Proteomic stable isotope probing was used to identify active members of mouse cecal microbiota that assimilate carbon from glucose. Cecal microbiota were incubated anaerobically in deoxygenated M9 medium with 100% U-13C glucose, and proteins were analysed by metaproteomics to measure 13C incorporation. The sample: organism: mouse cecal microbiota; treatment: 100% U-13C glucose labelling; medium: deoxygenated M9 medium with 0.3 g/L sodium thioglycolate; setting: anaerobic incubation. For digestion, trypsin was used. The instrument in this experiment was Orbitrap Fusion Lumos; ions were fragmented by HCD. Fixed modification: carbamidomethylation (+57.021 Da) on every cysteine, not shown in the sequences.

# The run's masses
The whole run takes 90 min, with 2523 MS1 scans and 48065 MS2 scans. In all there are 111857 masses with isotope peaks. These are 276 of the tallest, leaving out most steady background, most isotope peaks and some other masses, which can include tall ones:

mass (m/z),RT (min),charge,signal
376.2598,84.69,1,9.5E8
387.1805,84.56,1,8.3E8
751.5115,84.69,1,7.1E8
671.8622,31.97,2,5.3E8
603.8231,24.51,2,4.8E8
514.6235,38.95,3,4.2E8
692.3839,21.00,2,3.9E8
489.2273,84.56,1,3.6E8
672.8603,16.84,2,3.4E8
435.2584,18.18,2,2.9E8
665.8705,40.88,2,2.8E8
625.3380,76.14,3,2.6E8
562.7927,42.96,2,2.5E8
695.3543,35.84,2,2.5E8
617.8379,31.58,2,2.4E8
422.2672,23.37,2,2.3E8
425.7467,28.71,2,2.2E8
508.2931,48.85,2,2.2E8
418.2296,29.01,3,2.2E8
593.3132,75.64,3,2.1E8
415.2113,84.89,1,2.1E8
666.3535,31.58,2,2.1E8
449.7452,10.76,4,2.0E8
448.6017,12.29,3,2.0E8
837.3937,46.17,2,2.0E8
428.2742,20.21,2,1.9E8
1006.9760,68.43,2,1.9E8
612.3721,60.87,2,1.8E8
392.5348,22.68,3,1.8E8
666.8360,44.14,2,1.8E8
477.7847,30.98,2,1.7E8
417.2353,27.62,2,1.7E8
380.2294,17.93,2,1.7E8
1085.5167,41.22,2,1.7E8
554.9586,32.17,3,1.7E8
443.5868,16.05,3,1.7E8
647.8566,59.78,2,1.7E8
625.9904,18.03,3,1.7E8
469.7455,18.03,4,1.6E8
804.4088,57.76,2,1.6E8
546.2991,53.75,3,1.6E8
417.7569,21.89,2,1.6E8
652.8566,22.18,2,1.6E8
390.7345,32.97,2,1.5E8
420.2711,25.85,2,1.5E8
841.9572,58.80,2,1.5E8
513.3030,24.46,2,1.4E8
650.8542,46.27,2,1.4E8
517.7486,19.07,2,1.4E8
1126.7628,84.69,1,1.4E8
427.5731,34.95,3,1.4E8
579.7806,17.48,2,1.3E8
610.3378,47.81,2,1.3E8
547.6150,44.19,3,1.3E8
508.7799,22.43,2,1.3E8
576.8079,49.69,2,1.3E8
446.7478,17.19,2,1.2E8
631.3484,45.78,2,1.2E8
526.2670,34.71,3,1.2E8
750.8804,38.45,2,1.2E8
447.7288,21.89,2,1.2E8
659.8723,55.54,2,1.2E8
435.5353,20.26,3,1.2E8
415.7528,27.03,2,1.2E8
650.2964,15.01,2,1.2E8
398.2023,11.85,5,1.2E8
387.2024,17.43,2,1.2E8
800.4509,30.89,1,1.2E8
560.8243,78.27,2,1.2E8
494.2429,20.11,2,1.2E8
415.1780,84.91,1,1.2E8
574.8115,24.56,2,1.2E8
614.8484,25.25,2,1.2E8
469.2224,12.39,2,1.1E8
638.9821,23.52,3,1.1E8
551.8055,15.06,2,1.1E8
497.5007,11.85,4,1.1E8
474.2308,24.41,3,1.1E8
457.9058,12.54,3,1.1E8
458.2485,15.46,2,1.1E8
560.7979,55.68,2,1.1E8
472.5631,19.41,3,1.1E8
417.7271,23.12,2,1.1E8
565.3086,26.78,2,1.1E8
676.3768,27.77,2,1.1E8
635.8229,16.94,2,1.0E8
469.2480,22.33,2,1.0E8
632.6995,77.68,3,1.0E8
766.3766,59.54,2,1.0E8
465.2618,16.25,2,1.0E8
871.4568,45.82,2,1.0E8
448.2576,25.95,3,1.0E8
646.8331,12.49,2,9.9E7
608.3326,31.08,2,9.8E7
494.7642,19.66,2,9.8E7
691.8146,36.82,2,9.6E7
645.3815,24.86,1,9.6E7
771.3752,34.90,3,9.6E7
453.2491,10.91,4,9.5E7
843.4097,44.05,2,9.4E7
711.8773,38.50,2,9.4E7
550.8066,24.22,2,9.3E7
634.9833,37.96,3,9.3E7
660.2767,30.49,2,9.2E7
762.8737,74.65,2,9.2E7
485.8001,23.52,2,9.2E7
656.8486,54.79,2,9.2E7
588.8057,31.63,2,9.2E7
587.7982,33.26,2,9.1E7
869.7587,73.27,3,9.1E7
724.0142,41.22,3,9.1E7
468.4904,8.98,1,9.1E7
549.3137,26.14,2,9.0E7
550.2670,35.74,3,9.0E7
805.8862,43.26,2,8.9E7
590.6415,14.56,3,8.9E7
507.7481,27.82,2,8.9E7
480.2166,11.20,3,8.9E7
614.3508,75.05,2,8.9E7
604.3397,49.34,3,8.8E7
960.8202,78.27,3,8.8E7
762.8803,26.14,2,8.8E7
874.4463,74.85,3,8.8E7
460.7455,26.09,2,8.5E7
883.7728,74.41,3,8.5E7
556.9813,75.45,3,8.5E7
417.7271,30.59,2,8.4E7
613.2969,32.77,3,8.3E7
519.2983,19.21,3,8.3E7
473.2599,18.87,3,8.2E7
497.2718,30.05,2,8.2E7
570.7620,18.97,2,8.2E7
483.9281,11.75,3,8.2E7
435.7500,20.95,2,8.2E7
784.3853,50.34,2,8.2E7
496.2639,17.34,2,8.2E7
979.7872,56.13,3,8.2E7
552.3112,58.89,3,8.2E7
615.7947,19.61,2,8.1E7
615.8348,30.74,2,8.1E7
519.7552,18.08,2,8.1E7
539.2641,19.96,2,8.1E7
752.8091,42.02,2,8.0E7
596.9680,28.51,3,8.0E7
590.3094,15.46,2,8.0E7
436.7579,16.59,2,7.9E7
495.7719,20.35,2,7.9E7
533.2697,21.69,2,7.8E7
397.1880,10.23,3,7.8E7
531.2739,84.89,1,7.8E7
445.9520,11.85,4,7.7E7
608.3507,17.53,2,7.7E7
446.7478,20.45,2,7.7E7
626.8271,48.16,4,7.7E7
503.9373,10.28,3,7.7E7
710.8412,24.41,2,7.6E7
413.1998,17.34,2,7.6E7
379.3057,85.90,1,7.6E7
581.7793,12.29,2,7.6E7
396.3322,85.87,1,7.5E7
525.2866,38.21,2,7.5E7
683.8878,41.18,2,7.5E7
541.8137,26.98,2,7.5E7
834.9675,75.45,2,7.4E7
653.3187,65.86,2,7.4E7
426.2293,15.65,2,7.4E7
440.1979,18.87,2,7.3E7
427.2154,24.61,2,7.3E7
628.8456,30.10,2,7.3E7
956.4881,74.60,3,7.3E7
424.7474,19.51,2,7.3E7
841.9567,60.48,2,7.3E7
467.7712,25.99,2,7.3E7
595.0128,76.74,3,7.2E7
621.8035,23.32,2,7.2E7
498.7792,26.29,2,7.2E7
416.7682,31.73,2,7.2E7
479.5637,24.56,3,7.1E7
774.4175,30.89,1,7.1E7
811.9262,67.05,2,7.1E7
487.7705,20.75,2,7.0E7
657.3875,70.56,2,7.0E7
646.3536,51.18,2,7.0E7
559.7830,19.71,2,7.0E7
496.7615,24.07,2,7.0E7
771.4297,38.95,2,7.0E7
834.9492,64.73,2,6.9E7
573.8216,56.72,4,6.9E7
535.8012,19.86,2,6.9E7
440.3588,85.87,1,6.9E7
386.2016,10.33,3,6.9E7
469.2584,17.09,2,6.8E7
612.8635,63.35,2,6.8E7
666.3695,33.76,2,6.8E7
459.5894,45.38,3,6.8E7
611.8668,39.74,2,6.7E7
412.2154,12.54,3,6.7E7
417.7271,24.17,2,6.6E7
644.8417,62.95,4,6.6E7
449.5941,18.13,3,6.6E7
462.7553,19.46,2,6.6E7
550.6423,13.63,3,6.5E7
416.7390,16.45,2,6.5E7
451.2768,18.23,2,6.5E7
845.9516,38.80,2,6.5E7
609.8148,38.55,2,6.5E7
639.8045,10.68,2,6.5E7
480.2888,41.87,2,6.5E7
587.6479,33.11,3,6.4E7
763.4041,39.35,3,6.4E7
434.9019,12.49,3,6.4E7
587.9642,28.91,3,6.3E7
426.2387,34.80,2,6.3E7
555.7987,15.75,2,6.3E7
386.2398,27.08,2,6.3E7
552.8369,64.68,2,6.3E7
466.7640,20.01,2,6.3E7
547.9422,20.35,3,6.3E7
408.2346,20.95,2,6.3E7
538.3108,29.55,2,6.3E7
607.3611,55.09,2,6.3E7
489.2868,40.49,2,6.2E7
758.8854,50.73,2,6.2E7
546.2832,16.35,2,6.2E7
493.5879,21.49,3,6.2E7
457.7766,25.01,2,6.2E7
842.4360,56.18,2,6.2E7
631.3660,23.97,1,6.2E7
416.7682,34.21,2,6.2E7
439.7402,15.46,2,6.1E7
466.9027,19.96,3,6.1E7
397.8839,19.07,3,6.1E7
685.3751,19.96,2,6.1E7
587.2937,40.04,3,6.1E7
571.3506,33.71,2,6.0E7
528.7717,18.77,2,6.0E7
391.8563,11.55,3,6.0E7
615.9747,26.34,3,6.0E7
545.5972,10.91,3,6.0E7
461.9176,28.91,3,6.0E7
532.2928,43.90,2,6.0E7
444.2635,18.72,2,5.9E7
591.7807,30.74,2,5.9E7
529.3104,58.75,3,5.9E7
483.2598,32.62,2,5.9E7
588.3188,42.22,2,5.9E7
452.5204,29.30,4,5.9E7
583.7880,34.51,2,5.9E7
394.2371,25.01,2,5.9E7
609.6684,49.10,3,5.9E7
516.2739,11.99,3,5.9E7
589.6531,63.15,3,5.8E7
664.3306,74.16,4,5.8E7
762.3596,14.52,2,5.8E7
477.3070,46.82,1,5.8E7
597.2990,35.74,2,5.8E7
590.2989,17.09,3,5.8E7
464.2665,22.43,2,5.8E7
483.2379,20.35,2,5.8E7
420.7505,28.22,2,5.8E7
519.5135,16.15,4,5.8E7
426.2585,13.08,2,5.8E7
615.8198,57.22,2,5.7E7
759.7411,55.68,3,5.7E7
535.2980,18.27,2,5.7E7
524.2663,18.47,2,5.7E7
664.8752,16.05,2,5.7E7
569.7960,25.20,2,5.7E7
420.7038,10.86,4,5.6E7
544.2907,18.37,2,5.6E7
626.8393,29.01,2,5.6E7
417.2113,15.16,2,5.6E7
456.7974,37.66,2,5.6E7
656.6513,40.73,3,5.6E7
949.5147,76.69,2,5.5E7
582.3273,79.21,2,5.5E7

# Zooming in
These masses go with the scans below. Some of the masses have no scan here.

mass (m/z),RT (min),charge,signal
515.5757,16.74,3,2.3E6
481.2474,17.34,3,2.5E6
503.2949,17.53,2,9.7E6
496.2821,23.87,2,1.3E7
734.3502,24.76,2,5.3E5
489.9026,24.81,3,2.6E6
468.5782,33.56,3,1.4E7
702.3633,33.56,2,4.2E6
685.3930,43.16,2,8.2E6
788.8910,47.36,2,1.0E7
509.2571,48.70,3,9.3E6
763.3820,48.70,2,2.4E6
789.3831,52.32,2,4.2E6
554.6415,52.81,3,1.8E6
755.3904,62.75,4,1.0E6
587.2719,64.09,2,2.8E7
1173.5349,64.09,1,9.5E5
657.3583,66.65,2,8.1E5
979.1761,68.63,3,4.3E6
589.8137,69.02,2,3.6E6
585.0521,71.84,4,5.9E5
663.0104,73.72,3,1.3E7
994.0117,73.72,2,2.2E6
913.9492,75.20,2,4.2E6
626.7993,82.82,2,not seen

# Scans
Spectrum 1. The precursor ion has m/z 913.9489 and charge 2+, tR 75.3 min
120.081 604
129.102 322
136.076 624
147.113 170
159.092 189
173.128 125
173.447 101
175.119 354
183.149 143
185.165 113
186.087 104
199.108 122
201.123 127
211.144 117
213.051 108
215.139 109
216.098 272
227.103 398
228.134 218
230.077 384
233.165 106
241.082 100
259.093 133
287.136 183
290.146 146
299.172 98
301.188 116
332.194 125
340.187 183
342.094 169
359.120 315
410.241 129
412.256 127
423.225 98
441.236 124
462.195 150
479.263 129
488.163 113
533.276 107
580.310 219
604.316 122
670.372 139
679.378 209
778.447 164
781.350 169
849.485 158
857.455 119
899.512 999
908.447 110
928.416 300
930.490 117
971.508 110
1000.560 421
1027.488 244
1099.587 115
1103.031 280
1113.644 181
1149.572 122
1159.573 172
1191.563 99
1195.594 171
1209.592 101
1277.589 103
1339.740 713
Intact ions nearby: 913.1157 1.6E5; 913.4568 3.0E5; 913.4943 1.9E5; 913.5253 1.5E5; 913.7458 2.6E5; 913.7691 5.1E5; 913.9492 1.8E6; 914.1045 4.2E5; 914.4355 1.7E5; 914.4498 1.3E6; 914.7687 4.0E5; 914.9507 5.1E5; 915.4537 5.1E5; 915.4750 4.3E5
Peak labels:
m/z 175.119: y1
m/z 899.512: y7
m/z 1000.560: y8
m/z 1113.644: y9
m/z 1339.740: y11
m/z 670.372: y11^2+
m/z 230.077: b2
m/z 359.120: b3
m/z 488.163: b4
m/z 213.051: b2-NH3
m/z 342.094: b3-NH3
m/z 340.187: PEL internal
m/z 441.236: PELT internal
m/z 159.092: Imm-W
Ranked matches: {"DNEEPELTPLSQWIR": "secure, 99%"}

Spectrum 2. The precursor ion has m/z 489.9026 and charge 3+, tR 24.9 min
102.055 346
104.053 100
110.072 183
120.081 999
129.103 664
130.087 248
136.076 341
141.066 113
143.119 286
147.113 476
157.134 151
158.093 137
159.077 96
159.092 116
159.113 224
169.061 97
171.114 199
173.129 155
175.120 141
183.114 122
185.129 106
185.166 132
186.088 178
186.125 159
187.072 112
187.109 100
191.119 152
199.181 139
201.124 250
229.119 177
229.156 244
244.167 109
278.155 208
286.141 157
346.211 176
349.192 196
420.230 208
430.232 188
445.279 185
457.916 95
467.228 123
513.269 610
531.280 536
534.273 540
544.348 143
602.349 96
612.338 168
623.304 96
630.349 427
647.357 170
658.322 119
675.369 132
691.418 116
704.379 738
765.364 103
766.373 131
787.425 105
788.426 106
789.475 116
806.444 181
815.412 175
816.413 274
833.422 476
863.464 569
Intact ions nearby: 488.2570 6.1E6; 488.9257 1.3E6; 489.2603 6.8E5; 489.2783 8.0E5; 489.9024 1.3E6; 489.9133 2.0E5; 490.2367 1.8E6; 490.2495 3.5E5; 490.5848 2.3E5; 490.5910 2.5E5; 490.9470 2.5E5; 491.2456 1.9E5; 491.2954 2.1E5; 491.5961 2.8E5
Peak labels:
m/z 147.113: y1
m/z 675.369: y6
m/z 129.103: y1-H2O
m/z 130.087: y1-NH3
m/z 102.055: Imm-E
m/z 104.053: Imm-M
m/z 110.072: Imm-H
m/z 120.081: Imm-F
Ranked matches: {"TEHMFFDGDKIK": "uncertain, 60%"}

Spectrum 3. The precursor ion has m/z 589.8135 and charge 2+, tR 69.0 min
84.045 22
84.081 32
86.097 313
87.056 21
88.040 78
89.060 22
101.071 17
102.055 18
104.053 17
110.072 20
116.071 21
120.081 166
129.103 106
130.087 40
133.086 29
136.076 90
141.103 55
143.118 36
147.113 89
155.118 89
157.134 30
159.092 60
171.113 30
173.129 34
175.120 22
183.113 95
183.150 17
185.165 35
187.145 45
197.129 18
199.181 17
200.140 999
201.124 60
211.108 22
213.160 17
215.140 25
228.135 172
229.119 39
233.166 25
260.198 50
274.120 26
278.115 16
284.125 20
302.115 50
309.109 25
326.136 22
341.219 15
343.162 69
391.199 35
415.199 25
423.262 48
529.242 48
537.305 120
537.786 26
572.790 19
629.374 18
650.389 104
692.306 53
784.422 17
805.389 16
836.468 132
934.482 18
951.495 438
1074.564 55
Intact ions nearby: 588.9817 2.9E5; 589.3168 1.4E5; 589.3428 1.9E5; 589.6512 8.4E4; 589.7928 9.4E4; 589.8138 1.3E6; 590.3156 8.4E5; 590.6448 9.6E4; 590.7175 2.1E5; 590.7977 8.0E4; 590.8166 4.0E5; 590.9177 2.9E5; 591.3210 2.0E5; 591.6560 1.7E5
Peak labels:
m/z 147.113: y1
m/z 260.198: y2
m/z 423.262: y3
m/z 537.305: y4
m/z 650.389: y5
m/z 836.468: y6
m/z 951.495: y7
m/z 228.135: b2
m/z 343.162: b3
m/z 529.242: b4
m/z 129.103: y1-H2O
m/z 130.087: y1-NH3
m/z 211.108: b2-NH3
m/z 326.136: b3-NH3
m/z 87.056: a1
m/z 200.140: a2
m/z 201.124: ID-CO internal
m/z 229.119: ID internal
m/z 274.120: DW-CO internal
m/z 278.115: NY internal
m/z 302.115: DW internal
m/z 391.199: INY internal
m/z 415.199: IDW internal
m/z 84.081: Imm-K-NH3
m/z 86.097: Imm-L/I
m/z 88.040: Imm-D
m/z 136.076: Imm-Y
m/z 159.092: Imm-W
Ranked matches: {"NIDWINYLK": "secure, 99%"}

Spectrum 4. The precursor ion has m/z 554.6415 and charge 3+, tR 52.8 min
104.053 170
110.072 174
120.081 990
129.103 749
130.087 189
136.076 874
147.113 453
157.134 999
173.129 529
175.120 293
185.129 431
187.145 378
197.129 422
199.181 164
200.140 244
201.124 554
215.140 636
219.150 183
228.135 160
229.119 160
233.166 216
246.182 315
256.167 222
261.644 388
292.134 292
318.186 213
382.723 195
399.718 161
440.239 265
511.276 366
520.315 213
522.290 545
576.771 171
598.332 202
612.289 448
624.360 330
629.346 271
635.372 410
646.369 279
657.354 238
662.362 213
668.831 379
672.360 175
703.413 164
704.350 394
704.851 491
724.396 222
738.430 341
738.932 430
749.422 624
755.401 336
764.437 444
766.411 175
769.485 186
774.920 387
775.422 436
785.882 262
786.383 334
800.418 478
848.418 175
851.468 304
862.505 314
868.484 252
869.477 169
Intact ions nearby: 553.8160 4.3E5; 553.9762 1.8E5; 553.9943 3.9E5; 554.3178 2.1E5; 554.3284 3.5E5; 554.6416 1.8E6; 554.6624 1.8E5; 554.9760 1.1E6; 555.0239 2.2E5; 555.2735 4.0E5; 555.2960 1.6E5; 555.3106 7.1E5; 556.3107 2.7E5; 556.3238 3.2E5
Peak labels:
m/z 147.113: y1
m/z 246.182: y2
m/z 522.290: y4
m/z 749.422: y6
m/z 862.505: y7
m/z 724.396: y12^2+
m/z 774.920: y13^2+
m/z 215.140: b2
m/z 672.360: b6
m/z 800.418: b7
m/z 129.103: y1-H2O
m/z 130.087: y1-NH3
m/z 766.411: y13-NH3^2+
m/z 197.129: b2-H2O
m/z 187.145: a2
m/z 120.081: Imm-F
m/z 775.422: y13^2+ iso1
Ranked matches: {"ITDKDVQINIFEVK": "secure, 99%"}

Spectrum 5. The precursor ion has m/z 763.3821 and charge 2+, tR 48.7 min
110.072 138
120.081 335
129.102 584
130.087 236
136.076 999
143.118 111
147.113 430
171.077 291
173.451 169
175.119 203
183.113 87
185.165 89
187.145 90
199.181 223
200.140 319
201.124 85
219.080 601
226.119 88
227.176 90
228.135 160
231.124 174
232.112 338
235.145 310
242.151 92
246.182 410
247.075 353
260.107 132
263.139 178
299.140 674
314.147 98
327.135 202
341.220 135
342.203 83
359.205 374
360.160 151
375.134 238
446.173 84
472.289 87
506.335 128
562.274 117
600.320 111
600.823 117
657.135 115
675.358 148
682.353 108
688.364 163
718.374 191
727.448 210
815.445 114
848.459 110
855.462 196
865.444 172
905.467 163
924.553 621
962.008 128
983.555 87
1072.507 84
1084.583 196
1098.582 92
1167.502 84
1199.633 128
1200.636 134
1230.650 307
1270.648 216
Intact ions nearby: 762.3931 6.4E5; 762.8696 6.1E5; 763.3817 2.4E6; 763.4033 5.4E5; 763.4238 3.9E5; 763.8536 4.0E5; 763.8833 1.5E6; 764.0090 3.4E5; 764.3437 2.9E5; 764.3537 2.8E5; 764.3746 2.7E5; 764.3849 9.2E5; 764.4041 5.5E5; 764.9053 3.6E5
Peak labels:
m/z 147.113: y1
m/z 246.182: y2
m/z 506.335: y4
m/z 855.462: y7
m/z 983.555: y8
m/z 1098.582: y9
m/z 1199.633: y10
m/z 600.320: y10^2+
m/z 327.135: b2
m/z 1167.502: b9
m/z 129.102: y1-H2O
m/z 130.087: y1-NH3
m/z 299.140: a2
m/z 120.081: Imm-F
m/z 136.076: Imm-Y
m/z 600.823: y10^2+ iso1
m/z 1200.636: y10 iso1
Ranked matches: {"YYTDKSFDFIVK": "secure, 99%"}

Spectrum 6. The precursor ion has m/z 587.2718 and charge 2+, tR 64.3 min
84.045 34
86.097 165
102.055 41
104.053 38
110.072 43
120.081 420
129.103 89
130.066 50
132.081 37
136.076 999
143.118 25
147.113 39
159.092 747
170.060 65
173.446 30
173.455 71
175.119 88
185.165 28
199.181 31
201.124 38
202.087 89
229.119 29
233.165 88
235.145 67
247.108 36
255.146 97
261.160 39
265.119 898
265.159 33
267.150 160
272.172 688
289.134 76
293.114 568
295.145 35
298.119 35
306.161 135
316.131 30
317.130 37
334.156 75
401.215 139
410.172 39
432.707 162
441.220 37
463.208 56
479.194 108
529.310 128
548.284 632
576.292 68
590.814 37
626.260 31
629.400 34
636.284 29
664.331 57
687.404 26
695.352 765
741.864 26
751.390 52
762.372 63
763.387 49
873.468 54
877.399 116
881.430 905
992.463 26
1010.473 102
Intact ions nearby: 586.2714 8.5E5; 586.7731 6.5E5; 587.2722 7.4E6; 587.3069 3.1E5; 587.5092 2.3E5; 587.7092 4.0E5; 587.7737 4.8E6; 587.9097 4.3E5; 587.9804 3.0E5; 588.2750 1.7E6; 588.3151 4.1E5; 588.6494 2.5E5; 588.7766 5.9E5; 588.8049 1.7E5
Peak labels:
m/z 175.119: y1
m/z 272.172: y2
m/z 401.215: y3
m/z 548.284: y4
m/z 695.352: y5
m/z 881.430: y6
m/z 441.220: y6^2+
m/z 1010.473: y7
m/z 293.114: b2
m/z 479.194: b3
m/z 626.260: b4
m/z 255.146: y2-NH3
m/z 432.707: y6-NH3^2+
m/z 992.463: y7-H2O
m/z 265.119: a2
m/z 267.150: FF-CO internal
m/z 295.145: FF internal
m/z 298.119: EW-H2O internal
m/z 306.161: WF-CO internal
m/z 316.131: EW internal
m/z 334.156: WF internal
m/z 84.045: Imm-E-H2O
m/z 102.055: Imm-E
m/z 120.081: Imm-F
m/z 136.076: Imm-Y
m/z 159.092: Imm-W
Ranked matches: {"YEWFFEPR": "secure, 99%"}

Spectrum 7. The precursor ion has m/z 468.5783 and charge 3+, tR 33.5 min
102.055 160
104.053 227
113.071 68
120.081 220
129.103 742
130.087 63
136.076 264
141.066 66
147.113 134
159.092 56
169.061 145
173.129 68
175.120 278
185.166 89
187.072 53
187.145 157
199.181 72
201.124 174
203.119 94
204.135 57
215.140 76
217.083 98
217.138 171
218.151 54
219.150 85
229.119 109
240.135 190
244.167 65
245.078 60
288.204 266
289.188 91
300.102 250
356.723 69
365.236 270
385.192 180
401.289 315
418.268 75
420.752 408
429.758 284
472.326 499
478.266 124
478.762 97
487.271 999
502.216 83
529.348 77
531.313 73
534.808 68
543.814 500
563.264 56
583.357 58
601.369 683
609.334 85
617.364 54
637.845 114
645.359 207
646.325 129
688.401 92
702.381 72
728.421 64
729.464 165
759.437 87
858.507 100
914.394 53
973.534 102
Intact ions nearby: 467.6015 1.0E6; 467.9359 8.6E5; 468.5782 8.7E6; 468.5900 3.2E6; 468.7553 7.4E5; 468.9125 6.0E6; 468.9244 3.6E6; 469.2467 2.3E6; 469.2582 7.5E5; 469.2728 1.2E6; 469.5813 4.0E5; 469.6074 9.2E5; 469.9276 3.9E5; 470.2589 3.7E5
Peak labels:
m/z 175.120: y1
m/z 288.204: y2
m/z 401.289: y3
m/z 472.326: y4
m/z 601.369: y5
m/z 729.464: y6
m/z 365.236: y6^2+
m/z 858.507: y7
m/z 429.758: y7^2+
m/z 973.534: y8
m/z 487.271: y8^2+
m/z 543.814: y9^2+
m/z 609.334: y10^2+
m/z 637.845: y11^2+
m/z 187.072: b2
m/z 583.357: y5-H2O
m/z 356.723: y6-NH3^2+
m/z 420.752: y7-H2O^2+
m/z 478.266: y8-H2O^2+
m/z 478.762: y8-NH3^2+
m/z 534.808: y9-H2O^2+
m/z 169.061: b2-H2O
m/z 300.102: b3-H2O
m/z 914.394: b8-H2O
m/z 102.055: a1
m/z 201.124: ID-CO internal
m/z 217.083: DE-CO internal
m/z 229.119: ID internal
m/z 245.078: DE internal
m/z 502.216: DEKE internal
m/z 104.053: Imm-M
Ranked matches: {"EGMIDEKEALLR": "secure, 99%"}
Probable second peptide in the scan: MTKGDLINEIAAK, charge 3, m/z 468.59; its peaks: y1 147.113, y2 218.151, y3 289.188, y5 531.313, y6 645.359, b6 646.325

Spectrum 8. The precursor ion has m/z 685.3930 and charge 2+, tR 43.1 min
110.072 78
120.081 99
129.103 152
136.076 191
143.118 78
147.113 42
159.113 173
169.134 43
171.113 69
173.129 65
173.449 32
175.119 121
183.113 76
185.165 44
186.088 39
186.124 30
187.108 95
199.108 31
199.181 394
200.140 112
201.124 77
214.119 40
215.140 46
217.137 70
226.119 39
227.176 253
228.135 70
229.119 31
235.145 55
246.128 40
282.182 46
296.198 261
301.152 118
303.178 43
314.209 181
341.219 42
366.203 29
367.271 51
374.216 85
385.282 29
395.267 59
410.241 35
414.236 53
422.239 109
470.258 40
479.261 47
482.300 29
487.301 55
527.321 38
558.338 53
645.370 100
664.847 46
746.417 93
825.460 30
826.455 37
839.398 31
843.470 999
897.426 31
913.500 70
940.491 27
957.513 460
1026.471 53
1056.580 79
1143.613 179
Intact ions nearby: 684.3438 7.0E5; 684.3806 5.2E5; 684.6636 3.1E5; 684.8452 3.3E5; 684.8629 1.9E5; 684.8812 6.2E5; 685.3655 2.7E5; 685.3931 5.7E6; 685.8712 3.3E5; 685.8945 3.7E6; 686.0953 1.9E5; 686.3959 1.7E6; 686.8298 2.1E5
Peak labels:
m/z 175.119: y1
m/z 303.178: y2
m/z 374.216: y3
m/z 487.301: y4
m/z 558.338: y5
m/z 645.370: y6
m/z 746.417: y7
m/z 843.470: y8
m/z 422.239: y8^2+
m/z 957.513: y9
m/z 479.261: y9^2+
m/z 1056.580: y10
m/z 1143.613: y11
m/z 227.176: b2
m/z 314.209: b3
m/z 527.321: b5
m/z 825.460: y8-H2O
m/z 940.491: y9-NH3
m/z 470.258: y9-H2O^2+
m/z 296.198: b3-H2O
m/z 395.267: b4-H2O
m/z 199.181: a2
m/z 159.113: SV-CO internal
m/z 171.113: PT-CO internal
m/z 173.129: LS-CO internal
m/z 183.113: LS-H2O internal
m/z 186.124: VN-CO internal
m/z 187.108: SV internal
m/z 199.108: PT internal
m/z 201.124: LS internal
m/z 214.119: VN internal
m/z 301.152: SVN internal
m/z 414.236: LSVN internal
Ranked matches: {"LLSVNPTSALAQR": "secure, 99%"}

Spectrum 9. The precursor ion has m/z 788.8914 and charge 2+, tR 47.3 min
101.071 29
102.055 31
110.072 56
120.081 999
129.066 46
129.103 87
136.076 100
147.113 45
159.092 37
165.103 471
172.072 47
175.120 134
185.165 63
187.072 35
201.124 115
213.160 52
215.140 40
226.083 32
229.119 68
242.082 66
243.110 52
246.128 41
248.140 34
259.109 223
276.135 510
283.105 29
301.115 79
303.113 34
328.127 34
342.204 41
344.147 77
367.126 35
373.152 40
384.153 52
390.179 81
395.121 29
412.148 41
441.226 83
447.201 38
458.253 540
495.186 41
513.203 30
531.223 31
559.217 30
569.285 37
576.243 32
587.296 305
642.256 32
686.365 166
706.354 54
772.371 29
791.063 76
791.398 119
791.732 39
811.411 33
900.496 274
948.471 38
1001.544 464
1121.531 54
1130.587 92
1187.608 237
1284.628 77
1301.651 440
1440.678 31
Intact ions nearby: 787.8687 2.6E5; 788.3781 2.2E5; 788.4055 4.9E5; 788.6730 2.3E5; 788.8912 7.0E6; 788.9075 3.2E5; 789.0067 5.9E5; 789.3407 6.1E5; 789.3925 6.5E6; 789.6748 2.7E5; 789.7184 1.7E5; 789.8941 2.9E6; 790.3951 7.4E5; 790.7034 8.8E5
Peak labels:
m/z 175.120: y1
m/z 458.253: y3
m/z 587.296: y4
m/z 686.365: y5
m/z 900.496: y7
m/z 1001.544: y8
m/z 1130.587: y9
m/z 1187.608: y10
m/z 1301.651: y11
m/z 276.135: b2
m/z 390.179: b3
m/z 447.201: b4
m/z 576.243: b5
m/z 441.226: y3-NH3
m/z 569.285: y4-H2O
m/z 1284.628: y11-NH3
m/z 706.354: y12-H2O^2+
m/z 259.109: b2-NH3
m/z 373.152: b3-NH3
m/z 559.217: b5-NH3
m/z 772.371: b7-H2O
m/z 248.140: a2
m/z 172.072: NG internal
m/z 187.072: GE internal
m/z 201.124: TV internal
m/z 215.140: TI internal
m/z 229.119: VE internal
m/z 243.110: QN internal
m/z 283.105: NGE-H2O internal
m/z 301.115: NGE internal
m/z 101.071: Imm-Q
m/z 102.055: Imm-E
m/z 120.081: Imm-F
m/z 159.092: Imm-W
Ranked matches: {"FQNGETITVEPWR": "secure, 99%"}

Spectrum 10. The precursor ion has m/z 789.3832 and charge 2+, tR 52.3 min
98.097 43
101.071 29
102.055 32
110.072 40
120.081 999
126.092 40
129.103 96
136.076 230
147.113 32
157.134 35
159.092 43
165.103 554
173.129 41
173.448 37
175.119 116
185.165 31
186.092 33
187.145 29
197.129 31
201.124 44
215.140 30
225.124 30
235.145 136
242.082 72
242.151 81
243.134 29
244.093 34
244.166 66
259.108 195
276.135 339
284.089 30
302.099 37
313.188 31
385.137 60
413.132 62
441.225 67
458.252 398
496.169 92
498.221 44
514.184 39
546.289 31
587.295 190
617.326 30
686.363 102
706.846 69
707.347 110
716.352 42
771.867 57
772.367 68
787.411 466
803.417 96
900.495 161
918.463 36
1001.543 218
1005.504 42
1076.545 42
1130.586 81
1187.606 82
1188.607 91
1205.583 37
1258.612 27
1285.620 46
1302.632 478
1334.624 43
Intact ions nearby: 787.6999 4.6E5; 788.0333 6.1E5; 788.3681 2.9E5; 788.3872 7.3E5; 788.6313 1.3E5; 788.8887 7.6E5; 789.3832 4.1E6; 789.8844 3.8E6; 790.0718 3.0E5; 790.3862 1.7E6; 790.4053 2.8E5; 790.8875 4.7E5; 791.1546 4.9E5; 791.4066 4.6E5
Against scan 9, the neutral mass is about 0.98 Da heavier. Shared peaks include scan 9's y1, y3, y4, y5, y7, y8, y9 and y10. Moved by the same mass: that scan's y11 to 1302.632.
Peak labels:
m/z 175.119: y1
m/z 458.252: y3
m/z 587.295: y4
m/z 686.363: y5
m/z 787.411: y6
m/z 900.495: y7
m/z 1001.543: y8
m/z 1130.586: y9
m/z 1187.606: y10
m/z 1302.632: y11
m/z 276.135: b2
m/z 441.225: y3-NH3
m/z 706.846: y12-H2O^2+
m/z 259.108: b2-NH3
m/z 173.129: TV-CO internal
m/z 187.145: TI-CO internal
m/z 197.129: TI-H2O internal
m/z 201.124: TV internal
m/z 215.140: TI internal
m/z 244.093: QN[Deamidated] internal
m/z 284.089: N[Deamidated]GE-H2O internal
m/z 302.099: N[Deamidated]GE internal
m/z 101.071: Imm-Q
m/z 102.055: Imm-E
m/z 120.081: Imm-F
m/z 159.092: Imm-W
m/z 707.347: y12-H2O^2+ iso1
m/z 1188.607: y10 iso1
Ranked matches: {"FQN[Deamidated]GETITVEPWR": "secure, 99%"}

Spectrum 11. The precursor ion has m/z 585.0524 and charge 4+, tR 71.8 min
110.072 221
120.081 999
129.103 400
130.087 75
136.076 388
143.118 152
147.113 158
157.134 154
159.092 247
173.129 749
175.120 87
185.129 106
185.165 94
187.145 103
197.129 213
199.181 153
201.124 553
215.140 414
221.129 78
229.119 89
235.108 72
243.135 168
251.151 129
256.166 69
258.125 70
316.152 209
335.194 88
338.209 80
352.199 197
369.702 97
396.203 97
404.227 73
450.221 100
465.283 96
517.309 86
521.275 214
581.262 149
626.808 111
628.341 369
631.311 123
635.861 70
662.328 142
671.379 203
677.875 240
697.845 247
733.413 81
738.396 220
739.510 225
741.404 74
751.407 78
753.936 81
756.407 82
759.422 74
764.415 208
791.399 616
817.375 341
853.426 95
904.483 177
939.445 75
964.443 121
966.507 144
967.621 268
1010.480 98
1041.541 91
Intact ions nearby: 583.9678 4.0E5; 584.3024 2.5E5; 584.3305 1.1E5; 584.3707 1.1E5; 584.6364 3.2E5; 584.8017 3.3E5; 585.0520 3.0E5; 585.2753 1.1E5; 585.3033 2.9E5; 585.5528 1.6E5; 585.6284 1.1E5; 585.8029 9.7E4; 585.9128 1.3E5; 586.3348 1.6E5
Peak labels:
m/z 147.113: y1
m/z 335.194: y3
m/z 450.221: y4
m/z 581.262: y5
m/z 791.399: y7
m/z 396.203: y7^2+
m/z 904.483: y8
m/z 1041.541: y9
m/z 521.275: y9^2+
m/z 628.341: y11^2+
m/z 677.875: y12^2+
m/z 751.407: y13^2+
m/z 243.135: b2
m/z 129.103: y1-H2O
m/z 130.087: y1-NH3
m/z 631.311: b5-H2O
m/z 817.375: b7-H2O
m/z 964.443: b8-H2O
m/z 215.140: a2
m/z 173.129: VT-CO internal
m/z 201.124: VT internal
m/z 251.151: LH internal
m/z 352.199: TLH internal
m/z 465.283: TLHL internal
m/z 110.072: Imm-H
m/z 120.081: Imm-F
m/z 136.076: Imm-Y
Ranked matches: {"ELYKDADFVTLHLPLMDSTK selected as M+1": "secure, 99%"}

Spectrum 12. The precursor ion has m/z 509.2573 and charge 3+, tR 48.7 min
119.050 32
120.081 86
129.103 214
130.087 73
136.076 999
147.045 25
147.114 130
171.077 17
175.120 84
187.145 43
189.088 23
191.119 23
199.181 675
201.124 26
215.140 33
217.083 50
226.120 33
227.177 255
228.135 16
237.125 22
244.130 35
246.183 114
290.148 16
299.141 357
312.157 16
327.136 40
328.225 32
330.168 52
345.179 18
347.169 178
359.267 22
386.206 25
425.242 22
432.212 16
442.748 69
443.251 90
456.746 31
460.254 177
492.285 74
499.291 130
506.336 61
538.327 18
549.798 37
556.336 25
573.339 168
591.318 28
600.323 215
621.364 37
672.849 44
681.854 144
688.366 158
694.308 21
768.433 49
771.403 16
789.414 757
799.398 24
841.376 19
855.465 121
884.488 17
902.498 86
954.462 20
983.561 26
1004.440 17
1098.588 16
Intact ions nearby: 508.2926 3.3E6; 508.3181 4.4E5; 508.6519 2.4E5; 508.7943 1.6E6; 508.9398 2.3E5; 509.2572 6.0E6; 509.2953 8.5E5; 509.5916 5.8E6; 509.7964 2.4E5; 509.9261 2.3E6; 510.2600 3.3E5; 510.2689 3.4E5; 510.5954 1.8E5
Same neutral mass as scan 5, at another charge and at about the same time. Recurring here: that scan's b2, y1, y2, y4, y7, y8, y9 and y10^2+.
Peak labels:
m/z 147.114: y1
m/z 246.183: y2
m/z 359.267: y3
m/z 506.336: y4
m/z 621.364: y5
m/z 768.433: y6
m/z 855.465: y7
m/z 983.561: y8
m/z 492.285: y8^2+
m/z 1098.588: y9
m/z 549.798: y9^2+
m/z 600.323: y10^2+
m/z 681.854: y11^2+
m/z 327.136: b2
m/z 129.103: y1-H2O
m/z 130.087: y1-NH3
m/z 591.318: y10-H2O^2+
m/z 672.849: y11-H2O^2+
m/z 299.141: a2
m/z 189.088: TD-CO internal
m/z 217.083: TD internal
m/z 244.130: DK internal
m/z 345.179: TDK internal
m/z 432.212: TDKS internal
m/z 120.081: Imm-F
m/z 136.076: Imm-Y
Ranked matches: {"YYTDKSFDFIVK": "secure, 99%"}

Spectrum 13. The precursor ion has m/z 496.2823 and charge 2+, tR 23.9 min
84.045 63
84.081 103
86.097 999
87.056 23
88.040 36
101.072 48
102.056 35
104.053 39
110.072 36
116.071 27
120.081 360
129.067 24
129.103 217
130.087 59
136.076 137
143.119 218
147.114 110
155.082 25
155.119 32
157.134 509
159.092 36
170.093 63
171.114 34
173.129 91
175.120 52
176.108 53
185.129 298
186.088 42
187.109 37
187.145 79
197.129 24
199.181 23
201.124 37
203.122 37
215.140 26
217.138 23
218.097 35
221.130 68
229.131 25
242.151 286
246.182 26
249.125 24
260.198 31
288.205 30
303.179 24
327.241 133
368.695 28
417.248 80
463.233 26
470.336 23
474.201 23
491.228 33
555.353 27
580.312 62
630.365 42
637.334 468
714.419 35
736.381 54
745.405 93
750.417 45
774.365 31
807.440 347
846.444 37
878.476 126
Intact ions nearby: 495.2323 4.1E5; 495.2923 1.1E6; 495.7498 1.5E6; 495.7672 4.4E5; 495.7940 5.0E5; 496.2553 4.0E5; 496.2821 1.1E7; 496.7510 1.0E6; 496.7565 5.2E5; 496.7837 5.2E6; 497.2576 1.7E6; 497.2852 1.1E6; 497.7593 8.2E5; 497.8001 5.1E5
Peak labels:
m/z 147.114: y1
m/z 246.182: y2
m/z 417.248: y4
m/z 580.312: y5
m/z 637.334: y6
m/z 750.417: y7
m/z 807.440: y8
m/z 878.476: y9
m/z 185.129: b2
m/z 242.151: b3
m/z 129.103: y1-H2O
m/z 130.087: y1-NH3
m/z 157.134: a2
m/z 101.072: AG-CO internal
m/z 129.067: AG internal
m/z 143.119: GI-CO internal
m/z 171.114: GI internal
m/z 84.081: Imm-K-NH3
m/z 86.097: Imm-L/I
m/z 87.056: Imm-N
m/z 136.076: Imm-Y
Ranked matches: {"LAGIGYGNVK": "secure, 99%"}

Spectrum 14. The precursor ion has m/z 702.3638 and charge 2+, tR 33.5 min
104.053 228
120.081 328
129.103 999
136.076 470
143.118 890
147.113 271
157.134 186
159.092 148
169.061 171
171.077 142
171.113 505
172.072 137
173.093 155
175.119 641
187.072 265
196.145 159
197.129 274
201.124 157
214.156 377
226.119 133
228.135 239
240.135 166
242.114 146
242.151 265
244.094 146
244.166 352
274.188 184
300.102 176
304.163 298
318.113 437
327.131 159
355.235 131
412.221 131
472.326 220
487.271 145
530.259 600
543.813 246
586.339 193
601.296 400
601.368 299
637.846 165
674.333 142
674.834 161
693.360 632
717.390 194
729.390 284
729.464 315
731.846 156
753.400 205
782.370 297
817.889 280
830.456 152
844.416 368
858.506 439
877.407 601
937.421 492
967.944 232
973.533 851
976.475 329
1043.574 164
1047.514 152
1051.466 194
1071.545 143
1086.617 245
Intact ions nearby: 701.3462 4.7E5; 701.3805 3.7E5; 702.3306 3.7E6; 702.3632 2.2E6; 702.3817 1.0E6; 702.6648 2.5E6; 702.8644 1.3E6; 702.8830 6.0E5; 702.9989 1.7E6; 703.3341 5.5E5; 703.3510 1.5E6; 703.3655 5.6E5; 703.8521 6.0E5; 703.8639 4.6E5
Same neutral mass as scan 7, in a different charge state and at about the same time. Shared peaks include scan 7's y4, y5, y6, y7, y8, y8^2+, y9^2+ and y11^2+.
Peak labels:
m/z 175.119: y1
m/z 472.326: y4
m/z 601.368: y5
m/z 729.464: y6
m/z 858.506: y7
m/z 973.533: y8
m/z 487.271: y8^2+
m/z 1086.617: y9
m/z 543.813: y9^2+
m/z 637.846: y11^2+
m/z 187.072: b2
m/z 318.113: b3
m/z 169.061: b2-H2O
m/z 300.102: b3-H2O
m/z 693.360: precursor-H2O^2+
m/z 104.053: Imm-M
Ranked matches: {"EGMIDEKEALLR": "secure, 99%"}

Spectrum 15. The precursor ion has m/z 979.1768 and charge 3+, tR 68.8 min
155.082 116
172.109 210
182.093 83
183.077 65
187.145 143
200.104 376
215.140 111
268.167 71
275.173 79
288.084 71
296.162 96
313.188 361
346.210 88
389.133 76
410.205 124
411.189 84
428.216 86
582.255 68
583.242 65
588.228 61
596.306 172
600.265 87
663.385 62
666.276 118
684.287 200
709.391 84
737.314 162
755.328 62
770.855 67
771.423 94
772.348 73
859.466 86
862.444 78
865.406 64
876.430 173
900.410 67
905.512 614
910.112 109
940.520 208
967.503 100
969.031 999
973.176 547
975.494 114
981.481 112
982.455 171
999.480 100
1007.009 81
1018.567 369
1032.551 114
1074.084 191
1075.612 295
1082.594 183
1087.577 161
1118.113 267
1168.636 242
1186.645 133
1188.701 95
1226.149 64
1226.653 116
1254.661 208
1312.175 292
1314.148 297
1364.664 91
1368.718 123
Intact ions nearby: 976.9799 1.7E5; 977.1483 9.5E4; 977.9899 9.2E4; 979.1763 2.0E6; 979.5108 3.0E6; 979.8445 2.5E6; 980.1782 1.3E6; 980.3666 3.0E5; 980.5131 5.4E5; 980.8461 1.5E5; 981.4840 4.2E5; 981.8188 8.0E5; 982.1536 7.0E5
Peak labels:
m/z 275.173: y2
m/z 346.210: y3
m/z 596.306: y5
m/z 709.391: y6
m/z 905.512: y8
m/z 1075.612: y10
m/z 1188.701: y11
m/z 663.385: y12^2+
m/z 771.423: y14^2+
m/z 940.520: y17^2+
m/z 969.031: y18^2+
m/z 1018.567: y19^2+
m/z 1082.594: y20^2+
m/z 1118.113: y21^2+
m/z 1168.636: y22^2+
m/z 1226.149: y23^2+
m/z 1254.661: y24^2+
m/z 1312.175: y25^2+
m/z 1368.718: y26^2+
m/z 200.104: b2
m/z 313.188: b3
m/z 428.216: b4
m/z 600.265: b6
m/z 772.348: b8
m/z 900.410: b9
m/z 999.480: b10
m/z 1074.084: y20-NH3^2+
m/z 182.093: b2-H2O
m/z 183.077: b2-NH3
m/z 296.162: b3-NH3
m/z 410.205: b4-H2O
m/z 411.189: b4-NH3
m/z 582.255: b6-H2O
m/z 583.242: b6-NH3
m/z 684.287: b7-NH3
m/z 755.328: b8-NH3
m/z 982.455: b10-NH3
m/z 865.406: b17-H2O^2+
m/z 1007.009: b20-H2O^2+
m/z 172.109: a2
m/z 973.176: precursor-H2O^3+
m/z 155.082: GP internal
m/z 268.167: GIP internal
m/z 288.084: DGD internal
m/z 389.133: DGDT internal
m/z 1226.653: y23^2+ iso1
Ranked matches: {"QAIDGDTAQVGPQISEHLGIPVISYAQK": "secure, 99%"}

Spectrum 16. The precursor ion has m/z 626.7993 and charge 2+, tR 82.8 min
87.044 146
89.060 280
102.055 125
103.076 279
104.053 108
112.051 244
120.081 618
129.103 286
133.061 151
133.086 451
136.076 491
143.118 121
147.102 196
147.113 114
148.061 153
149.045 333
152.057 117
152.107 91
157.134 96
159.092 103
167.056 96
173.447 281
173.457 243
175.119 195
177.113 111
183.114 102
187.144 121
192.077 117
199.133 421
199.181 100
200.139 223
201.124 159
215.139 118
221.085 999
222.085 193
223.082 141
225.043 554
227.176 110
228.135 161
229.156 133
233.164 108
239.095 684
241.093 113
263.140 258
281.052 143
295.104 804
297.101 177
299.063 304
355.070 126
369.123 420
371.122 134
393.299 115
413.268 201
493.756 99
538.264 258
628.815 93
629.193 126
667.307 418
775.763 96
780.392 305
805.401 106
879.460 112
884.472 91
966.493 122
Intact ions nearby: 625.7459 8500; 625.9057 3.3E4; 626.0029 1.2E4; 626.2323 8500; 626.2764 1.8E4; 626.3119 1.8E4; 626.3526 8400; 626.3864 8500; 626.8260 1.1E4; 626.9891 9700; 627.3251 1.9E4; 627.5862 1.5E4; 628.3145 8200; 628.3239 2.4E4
Peak labels: none made
Ranked matches: no peptide assigned

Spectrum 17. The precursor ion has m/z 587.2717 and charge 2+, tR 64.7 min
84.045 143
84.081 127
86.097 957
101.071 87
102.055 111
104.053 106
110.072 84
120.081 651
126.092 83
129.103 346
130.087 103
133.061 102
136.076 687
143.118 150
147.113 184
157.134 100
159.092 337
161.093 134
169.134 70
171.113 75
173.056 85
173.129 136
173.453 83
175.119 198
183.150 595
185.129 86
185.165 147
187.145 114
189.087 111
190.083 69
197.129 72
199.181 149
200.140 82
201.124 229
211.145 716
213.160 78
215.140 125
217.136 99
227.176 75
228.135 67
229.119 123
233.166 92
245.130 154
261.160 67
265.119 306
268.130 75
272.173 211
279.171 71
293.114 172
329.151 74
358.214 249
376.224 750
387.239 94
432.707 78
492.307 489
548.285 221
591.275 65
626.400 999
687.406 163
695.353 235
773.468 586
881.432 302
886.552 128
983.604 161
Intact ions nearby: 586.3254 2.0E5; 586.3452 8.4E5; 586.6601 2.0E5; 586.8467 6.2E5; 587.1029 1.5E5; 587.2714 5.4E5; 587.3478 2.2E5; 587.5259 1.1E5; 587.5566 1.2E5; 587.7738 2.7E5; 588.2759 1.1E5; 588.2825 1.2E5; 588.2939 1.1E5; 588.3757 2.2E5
The same precursor as scan 6 and at about the same time. Shared peaks include that scan's b2, y1, y2, y4, y5 and y6.
Peak labels:
m/z 175.119: y1
m/z 272.173: y2
m/z 548.285: y4
m/z 695.353: y5
m/z 881.432: y6
m/z 293.114: b2
m/z 432.707: y6-NH3^2+
m/z 265.119: a2
m/z 84.045: Imm-E-H2O
m/z 102.055: Imm-E
m/z 120.081: Imm-F
m/z 136.076: Imm-Y
m/z 159.092: Imm-W
Ranked matches: {"YEWFFEPR": "secure, 99%"}
Probable second peptide in the scan: TSPLFPLLQR, charge 2, m/z 586.35; its peaks: b2 189.087, y5 626.400, y6 773.468, y7 886.552, y8 983.604

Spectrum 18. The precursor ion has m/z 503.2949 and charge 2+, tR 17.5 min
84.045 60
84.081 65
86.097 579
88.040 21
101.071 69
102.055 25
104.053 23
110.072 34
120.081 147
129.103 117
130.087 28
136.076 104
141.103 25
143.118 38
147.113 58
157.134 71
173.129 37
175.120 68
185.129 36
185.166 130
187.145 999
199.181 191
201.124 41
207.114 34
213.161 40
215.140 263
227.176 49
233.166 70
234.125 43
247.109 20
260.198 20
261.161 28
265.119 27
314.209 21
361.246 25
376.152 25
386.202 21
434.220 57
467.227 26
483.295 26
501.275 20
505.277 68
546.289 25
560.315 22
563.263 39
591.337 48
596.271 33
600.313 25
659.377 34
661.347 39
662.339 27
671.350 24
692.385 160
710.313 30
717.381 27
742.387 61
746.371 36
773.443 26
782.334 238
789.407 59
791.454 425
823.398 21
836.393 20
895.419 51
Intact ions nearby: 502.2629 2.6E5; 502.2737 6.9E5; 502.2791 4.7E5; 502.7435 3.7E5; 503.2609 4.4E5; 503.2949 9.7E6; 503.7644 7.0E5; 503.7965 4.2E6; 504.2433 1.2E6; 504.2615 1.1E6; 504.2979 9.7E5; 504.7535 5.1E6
Peak labels:
m/z 147.113: y1
m/z 260.198: y2
m/z 361.246: y3
m/z 591.337: y5
m/z 692.385: y6
m/z 791.454: y7
m/z 215.140: b2
m/z 314.209: b3
m/z 129.103: y1-H2O
m/z 130.087: y1-NH3
m/z 773.443: y7-H2O
m/z 187.145: a2
m/z 173.129: VT-CO internal
m/z 185.166: IV-CO internal
m/z 201.124: VT internal
m/z 213.161: IV internal
m/z 84.045: Imm-E-H2O
m/z 84.081: Imm-K-NH3
m/z 86.097: Imm-L/I
m/z 102.055: Imm-E
Ranked matches: {"TIVTTETIK": "secure, 99%"}

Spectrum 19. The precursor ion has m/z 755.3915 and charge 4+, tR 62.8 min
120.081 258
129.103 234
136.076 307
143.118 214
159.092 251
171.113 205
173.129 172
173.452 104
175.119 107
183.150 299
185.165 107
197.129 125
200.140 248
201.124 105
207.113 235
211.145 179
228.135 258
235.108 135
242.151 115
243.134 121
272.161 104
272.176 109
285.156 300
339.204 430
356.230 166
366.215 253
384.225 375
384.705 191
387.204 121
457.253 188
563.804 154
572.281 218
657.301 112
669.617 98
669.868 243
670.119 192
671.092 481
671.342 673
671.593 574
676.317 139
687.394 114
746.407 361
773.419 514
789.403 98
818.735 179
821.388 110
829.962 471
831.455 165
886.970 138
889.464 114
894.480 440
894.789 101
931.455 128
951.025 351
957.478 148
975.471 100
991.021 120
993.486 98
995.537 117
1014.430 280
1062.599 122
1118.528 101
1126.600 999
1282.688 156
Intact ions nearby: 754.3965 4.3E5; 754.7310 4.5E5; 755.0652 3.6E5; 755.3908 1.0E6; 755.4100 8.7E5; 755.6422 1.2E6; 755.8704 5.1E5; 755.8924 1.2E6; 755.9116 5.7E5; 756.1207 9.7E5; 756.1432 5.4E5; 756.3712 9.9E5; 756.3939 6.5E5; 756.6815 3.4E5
Peak labels:
m/z 687.394: y12^2+
m/z 773.419: y14^2+
m/z 829.962: y15^2+
m/z 894.480: y16^2+
m/z 951.025: y17^2+
m/z 171.113: b2
m/z 272.161: b3
m/z 129.103: y1-H2O
m/z 143.118: a2
m/z 120.081: Imm-F
Ranked matches: {"VATGLTADCTQLEIGDFPLKAVEGKEQK": "probable, 90%"}
Probable second peptide in the scan: QVGVPYIVVFM[Oxidation]NK, charge 2, m/z 755.41; its peaks: b2 228.135, b3 285.156, b4 384.225, y9 1126.600, y11 1282.688

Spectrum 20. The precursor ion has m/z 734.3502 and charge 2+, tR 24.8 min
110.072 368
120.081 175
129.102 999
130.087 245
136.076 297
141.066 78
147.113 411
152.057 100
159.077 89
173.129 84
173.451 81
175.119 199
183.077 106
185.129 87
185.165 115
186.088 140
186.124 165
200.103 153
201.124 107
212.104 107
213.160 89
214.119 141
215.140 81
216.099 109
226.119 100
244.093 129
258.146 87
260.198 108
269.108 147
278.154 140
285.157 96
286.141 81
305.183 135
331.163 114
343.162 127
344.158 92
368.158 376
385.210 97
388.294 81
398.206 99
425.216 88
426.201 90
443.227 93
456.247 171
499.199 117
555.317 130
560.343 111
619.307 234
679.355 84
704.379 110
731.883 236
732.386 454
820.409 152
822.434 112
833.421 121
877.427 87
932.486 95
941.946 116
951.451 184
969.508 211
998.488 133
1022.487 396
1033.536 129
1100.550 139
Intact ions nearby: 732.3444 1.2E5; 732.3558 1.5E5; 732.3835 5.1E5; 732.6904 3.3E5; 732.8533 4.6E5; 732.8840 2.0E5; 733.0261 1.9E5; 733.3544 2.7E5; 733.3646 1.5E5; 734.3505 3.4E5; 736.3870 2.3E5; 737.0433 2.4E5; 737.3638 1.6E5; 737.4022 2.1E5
Peak labels:
m/z 147.113: y1
m/z 260.198: y2
m/z 388.294: y3
m/z 560.343: y5
m/z 822.434: y7
m/z 969.508: y8
m/z 1100.550: y9
m/z 619.307: y10^2+
m/z 368.158: b3
m/z 499.199: b4
m/z 129.102: y1-H2O
m/z 130.087: y1-NH3
m/z 110.072: Imm-H
m/z 120.081: Imm-F
Ranked matches: {"TEHMFFDGDKIK": "secure, 99%"}

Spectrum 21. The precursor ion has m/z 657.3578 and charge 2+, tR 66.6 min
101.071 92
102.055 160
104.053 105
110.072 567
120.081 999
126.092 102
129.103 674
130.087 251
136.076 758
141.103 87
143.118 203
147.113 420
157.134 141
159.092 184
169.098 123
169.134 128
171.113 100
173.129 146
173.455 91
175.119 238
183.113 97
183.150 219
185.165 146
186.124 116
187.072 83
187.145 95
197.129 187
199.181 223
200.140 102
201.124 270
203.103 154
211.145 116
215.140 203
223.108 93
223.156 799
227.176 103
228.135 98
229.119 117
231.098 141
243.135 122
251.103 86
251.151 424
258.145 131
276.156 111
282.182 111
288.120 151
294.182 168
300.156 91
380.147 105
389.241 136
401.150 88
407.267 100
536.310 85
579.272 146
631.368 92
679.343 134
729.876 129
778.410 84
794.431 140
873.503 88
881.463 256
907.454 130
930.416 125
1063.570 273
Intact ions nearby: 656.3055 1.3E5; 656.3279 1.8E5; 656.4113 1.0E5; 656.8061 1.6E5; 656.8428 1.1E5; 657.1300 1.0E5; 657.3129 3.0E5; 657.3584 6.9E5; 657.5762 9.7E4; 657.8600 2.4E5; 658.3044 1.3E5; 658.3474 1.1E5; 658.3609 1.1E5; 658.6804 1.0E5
Peak labels:
m/z 147.113: y1
m/z 294.182: y2
m/z 407.267: y3
m/z 536.310: y4
m/z 1063.570: y9
m/z 251.151: b2
m/z 679.343: b6
m/z 778.410: b7
m/z 907.454: b8
m/z 129.103: y1-H2O
m/z 130.087: y1-NH3
m/z 223.156: a2
m/z 102.055: Imm-E
m/z 110.072: Imm-H
m/z 120.081: Imm-F
Ranked matches: {"HIVDDVVELFK": "secure, 99%"}

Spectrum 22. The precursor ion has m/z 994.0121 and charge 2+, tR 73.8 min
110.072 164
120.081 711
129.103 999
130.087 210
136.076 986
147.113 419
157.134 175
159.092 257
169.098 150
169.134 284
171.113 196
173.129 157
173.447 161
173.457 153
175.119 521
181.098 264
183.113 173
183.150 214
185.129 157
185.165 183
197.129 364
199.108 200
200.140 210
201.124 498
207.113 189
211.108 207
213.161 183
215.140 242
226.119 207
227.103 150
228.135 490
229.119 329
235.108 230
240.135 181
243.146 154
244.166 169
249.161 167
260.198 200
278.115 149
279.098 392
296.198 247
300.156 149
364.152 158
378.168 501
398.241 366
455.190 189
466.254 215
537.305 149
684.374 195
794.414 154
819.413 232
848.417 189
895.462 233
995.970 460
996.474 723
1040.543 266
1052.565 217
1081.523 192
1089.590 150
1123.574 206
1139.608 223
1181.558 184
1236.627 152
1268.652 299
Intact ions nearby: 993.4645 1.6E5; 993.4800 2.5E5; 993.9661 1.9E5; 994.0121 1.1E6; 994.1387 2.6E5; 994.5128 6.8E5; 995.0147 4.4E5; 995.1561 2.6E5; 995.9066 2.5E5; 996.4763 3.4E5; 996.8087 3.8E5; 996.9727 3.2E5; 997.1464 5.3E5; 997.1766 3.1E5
Peak labels:
m/z 147.113: y1
m/z 260.198: y2
m/z 537.305: y4
m/z 684.374: y5
m/z 1040.543: y9
m/z 1139.608: y10
m/z 1268.652: y11
m/z 279.098: b2
m/z 378.168: b3
m/z 848.417: b7
m/z 129.103: y1-H2O
m/z 130.087: y1-NH3
m/z 300.156: EVA internal
m/z 120.081: Imm-F
m/z 136.076: Imm-Y
Ranked matches: {"YDVVNKEVADAVFNYIK": "secure, 99%"}

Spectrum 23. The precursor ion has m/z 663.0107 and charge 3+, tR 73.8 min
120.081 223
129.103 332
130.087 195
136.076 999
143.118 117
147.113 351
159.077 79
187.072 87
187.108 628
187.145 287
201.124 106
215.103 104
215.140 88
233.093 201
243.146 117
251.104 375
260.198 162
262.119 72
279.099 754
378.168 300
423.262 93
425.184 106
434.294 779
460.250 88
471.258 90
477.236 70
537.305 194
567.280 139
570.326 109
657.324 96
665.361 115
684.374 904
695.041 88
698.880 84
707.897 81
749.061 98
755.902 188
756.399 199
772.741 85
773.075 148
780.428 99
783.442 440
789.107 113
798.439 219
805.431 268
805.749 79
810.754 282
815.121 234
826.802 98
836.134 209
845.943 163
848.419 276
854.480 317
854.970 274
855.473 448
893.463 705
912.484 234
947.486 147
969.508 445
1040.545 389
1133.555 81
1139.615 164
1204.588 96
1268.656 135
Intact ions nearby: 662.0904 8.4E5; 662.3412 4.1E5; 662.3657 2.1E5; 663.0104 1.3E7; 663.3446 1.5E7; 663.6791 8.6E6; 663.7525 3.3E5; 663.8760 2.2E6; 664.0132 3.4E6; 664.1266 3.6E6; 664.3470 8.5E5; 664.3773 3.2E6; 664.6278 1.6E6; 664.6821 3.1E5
The same neutral mass as scan 22, at another charge and at about the same time. Shared peaks include scan 22's b7, y1, y2, y4, y5, y9, y10 and y11.
Peak labels:
m/z 147.113: y1
m/z 260.198: y2
m/z 423.262: y3
m/z 537.305: y4
m/z 684.374: y5
m/z 783.442: y6
m/z 854.480: y7
m/z 969.508: y8
m/z 1040.545: y9
m/z 1139.615: y10
m/z 1268.656: y11
m/z 698.880: y12^2+
m/z 755.902: y13^2+
m/z 805.431: y14^2+
m/z 854.970: y15^2+
m/z 912.484: y16^2+
m/z 279.099: b2
m/z 378.168: b3
m/z 477.236: b4
m/z 848.419: b7
m/z 947.486: b8
m/z 1133.555: b10
m/z 567.280: b10^2+
m/z 1204.588: b11
m/z 129.103: y1-H2O
m/z 130.087: y1-NH3
m/z 251.104: a2
m/z 159.077: AD-CO internal
m/z 187.072: AD internal
m/z 187.108: DV-CO internal
m/z 215.103: DV internal
m/z 243.146: NK internal
m/z 262.119: FN internal
m/z 425.184: FNY internal
m/z 471.258: VNKE internal
m/z 120.081: Imm-F
m/z 136.076: Imm-Y
m/z 756.399: y13^2+ iso1
m/z 855.473: y15^2+ iso1
Ranked matches: {"YDVVNKEVADAVFNYIK": "secure, 99%"}

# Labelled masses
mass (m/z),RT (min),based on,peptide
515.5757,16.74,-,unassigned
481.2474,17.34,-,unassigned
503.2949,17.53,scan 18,TIVTTETIK
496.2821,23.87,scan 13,LAGIGYGNVK
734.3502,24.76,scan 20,TEHMFFDGDKIK
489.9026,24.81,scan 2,TEHMFFDGDKIK (uncertain)
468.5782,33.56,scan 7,EGMIDEKEALLR
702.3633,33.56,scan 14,EGMIDEKEALLR
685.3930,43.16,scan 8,LLSVNPTSALAQR
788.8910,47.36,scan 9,FQNGETITVEPWR
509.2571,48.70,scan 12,YYTDKSFDFIVK
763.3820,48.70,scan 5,YYTDKSFDFIVK
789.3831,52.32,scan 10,FQN[Deamidated]GETITVEPWR
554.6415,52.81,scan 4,ITDKDVQINIFEVK
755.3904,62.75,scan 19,VATGLTADCTQLEIGDFPLKAVEGKEQK
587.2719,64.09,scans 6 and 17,YEWFFEPR
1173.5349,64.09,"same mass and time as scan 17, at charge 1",YEWFFEPR
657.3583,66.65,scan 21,HIVDDVVELFK
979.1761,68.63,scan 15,QAIDGDTAQVGPQISEHLGIPVISYAQK
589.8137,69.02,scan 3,NIDWINYLK
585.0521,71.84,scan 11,ELYKDADFVTLHLPLMDSTK selected as M+1
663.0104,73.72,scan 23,YDVVNKEVADAVFNYIK
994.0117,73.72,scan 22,YDVVNKEVADAVFNYIK
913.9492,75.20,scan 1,DNEEPELTPLSQWIR
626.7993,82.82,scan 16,unassigned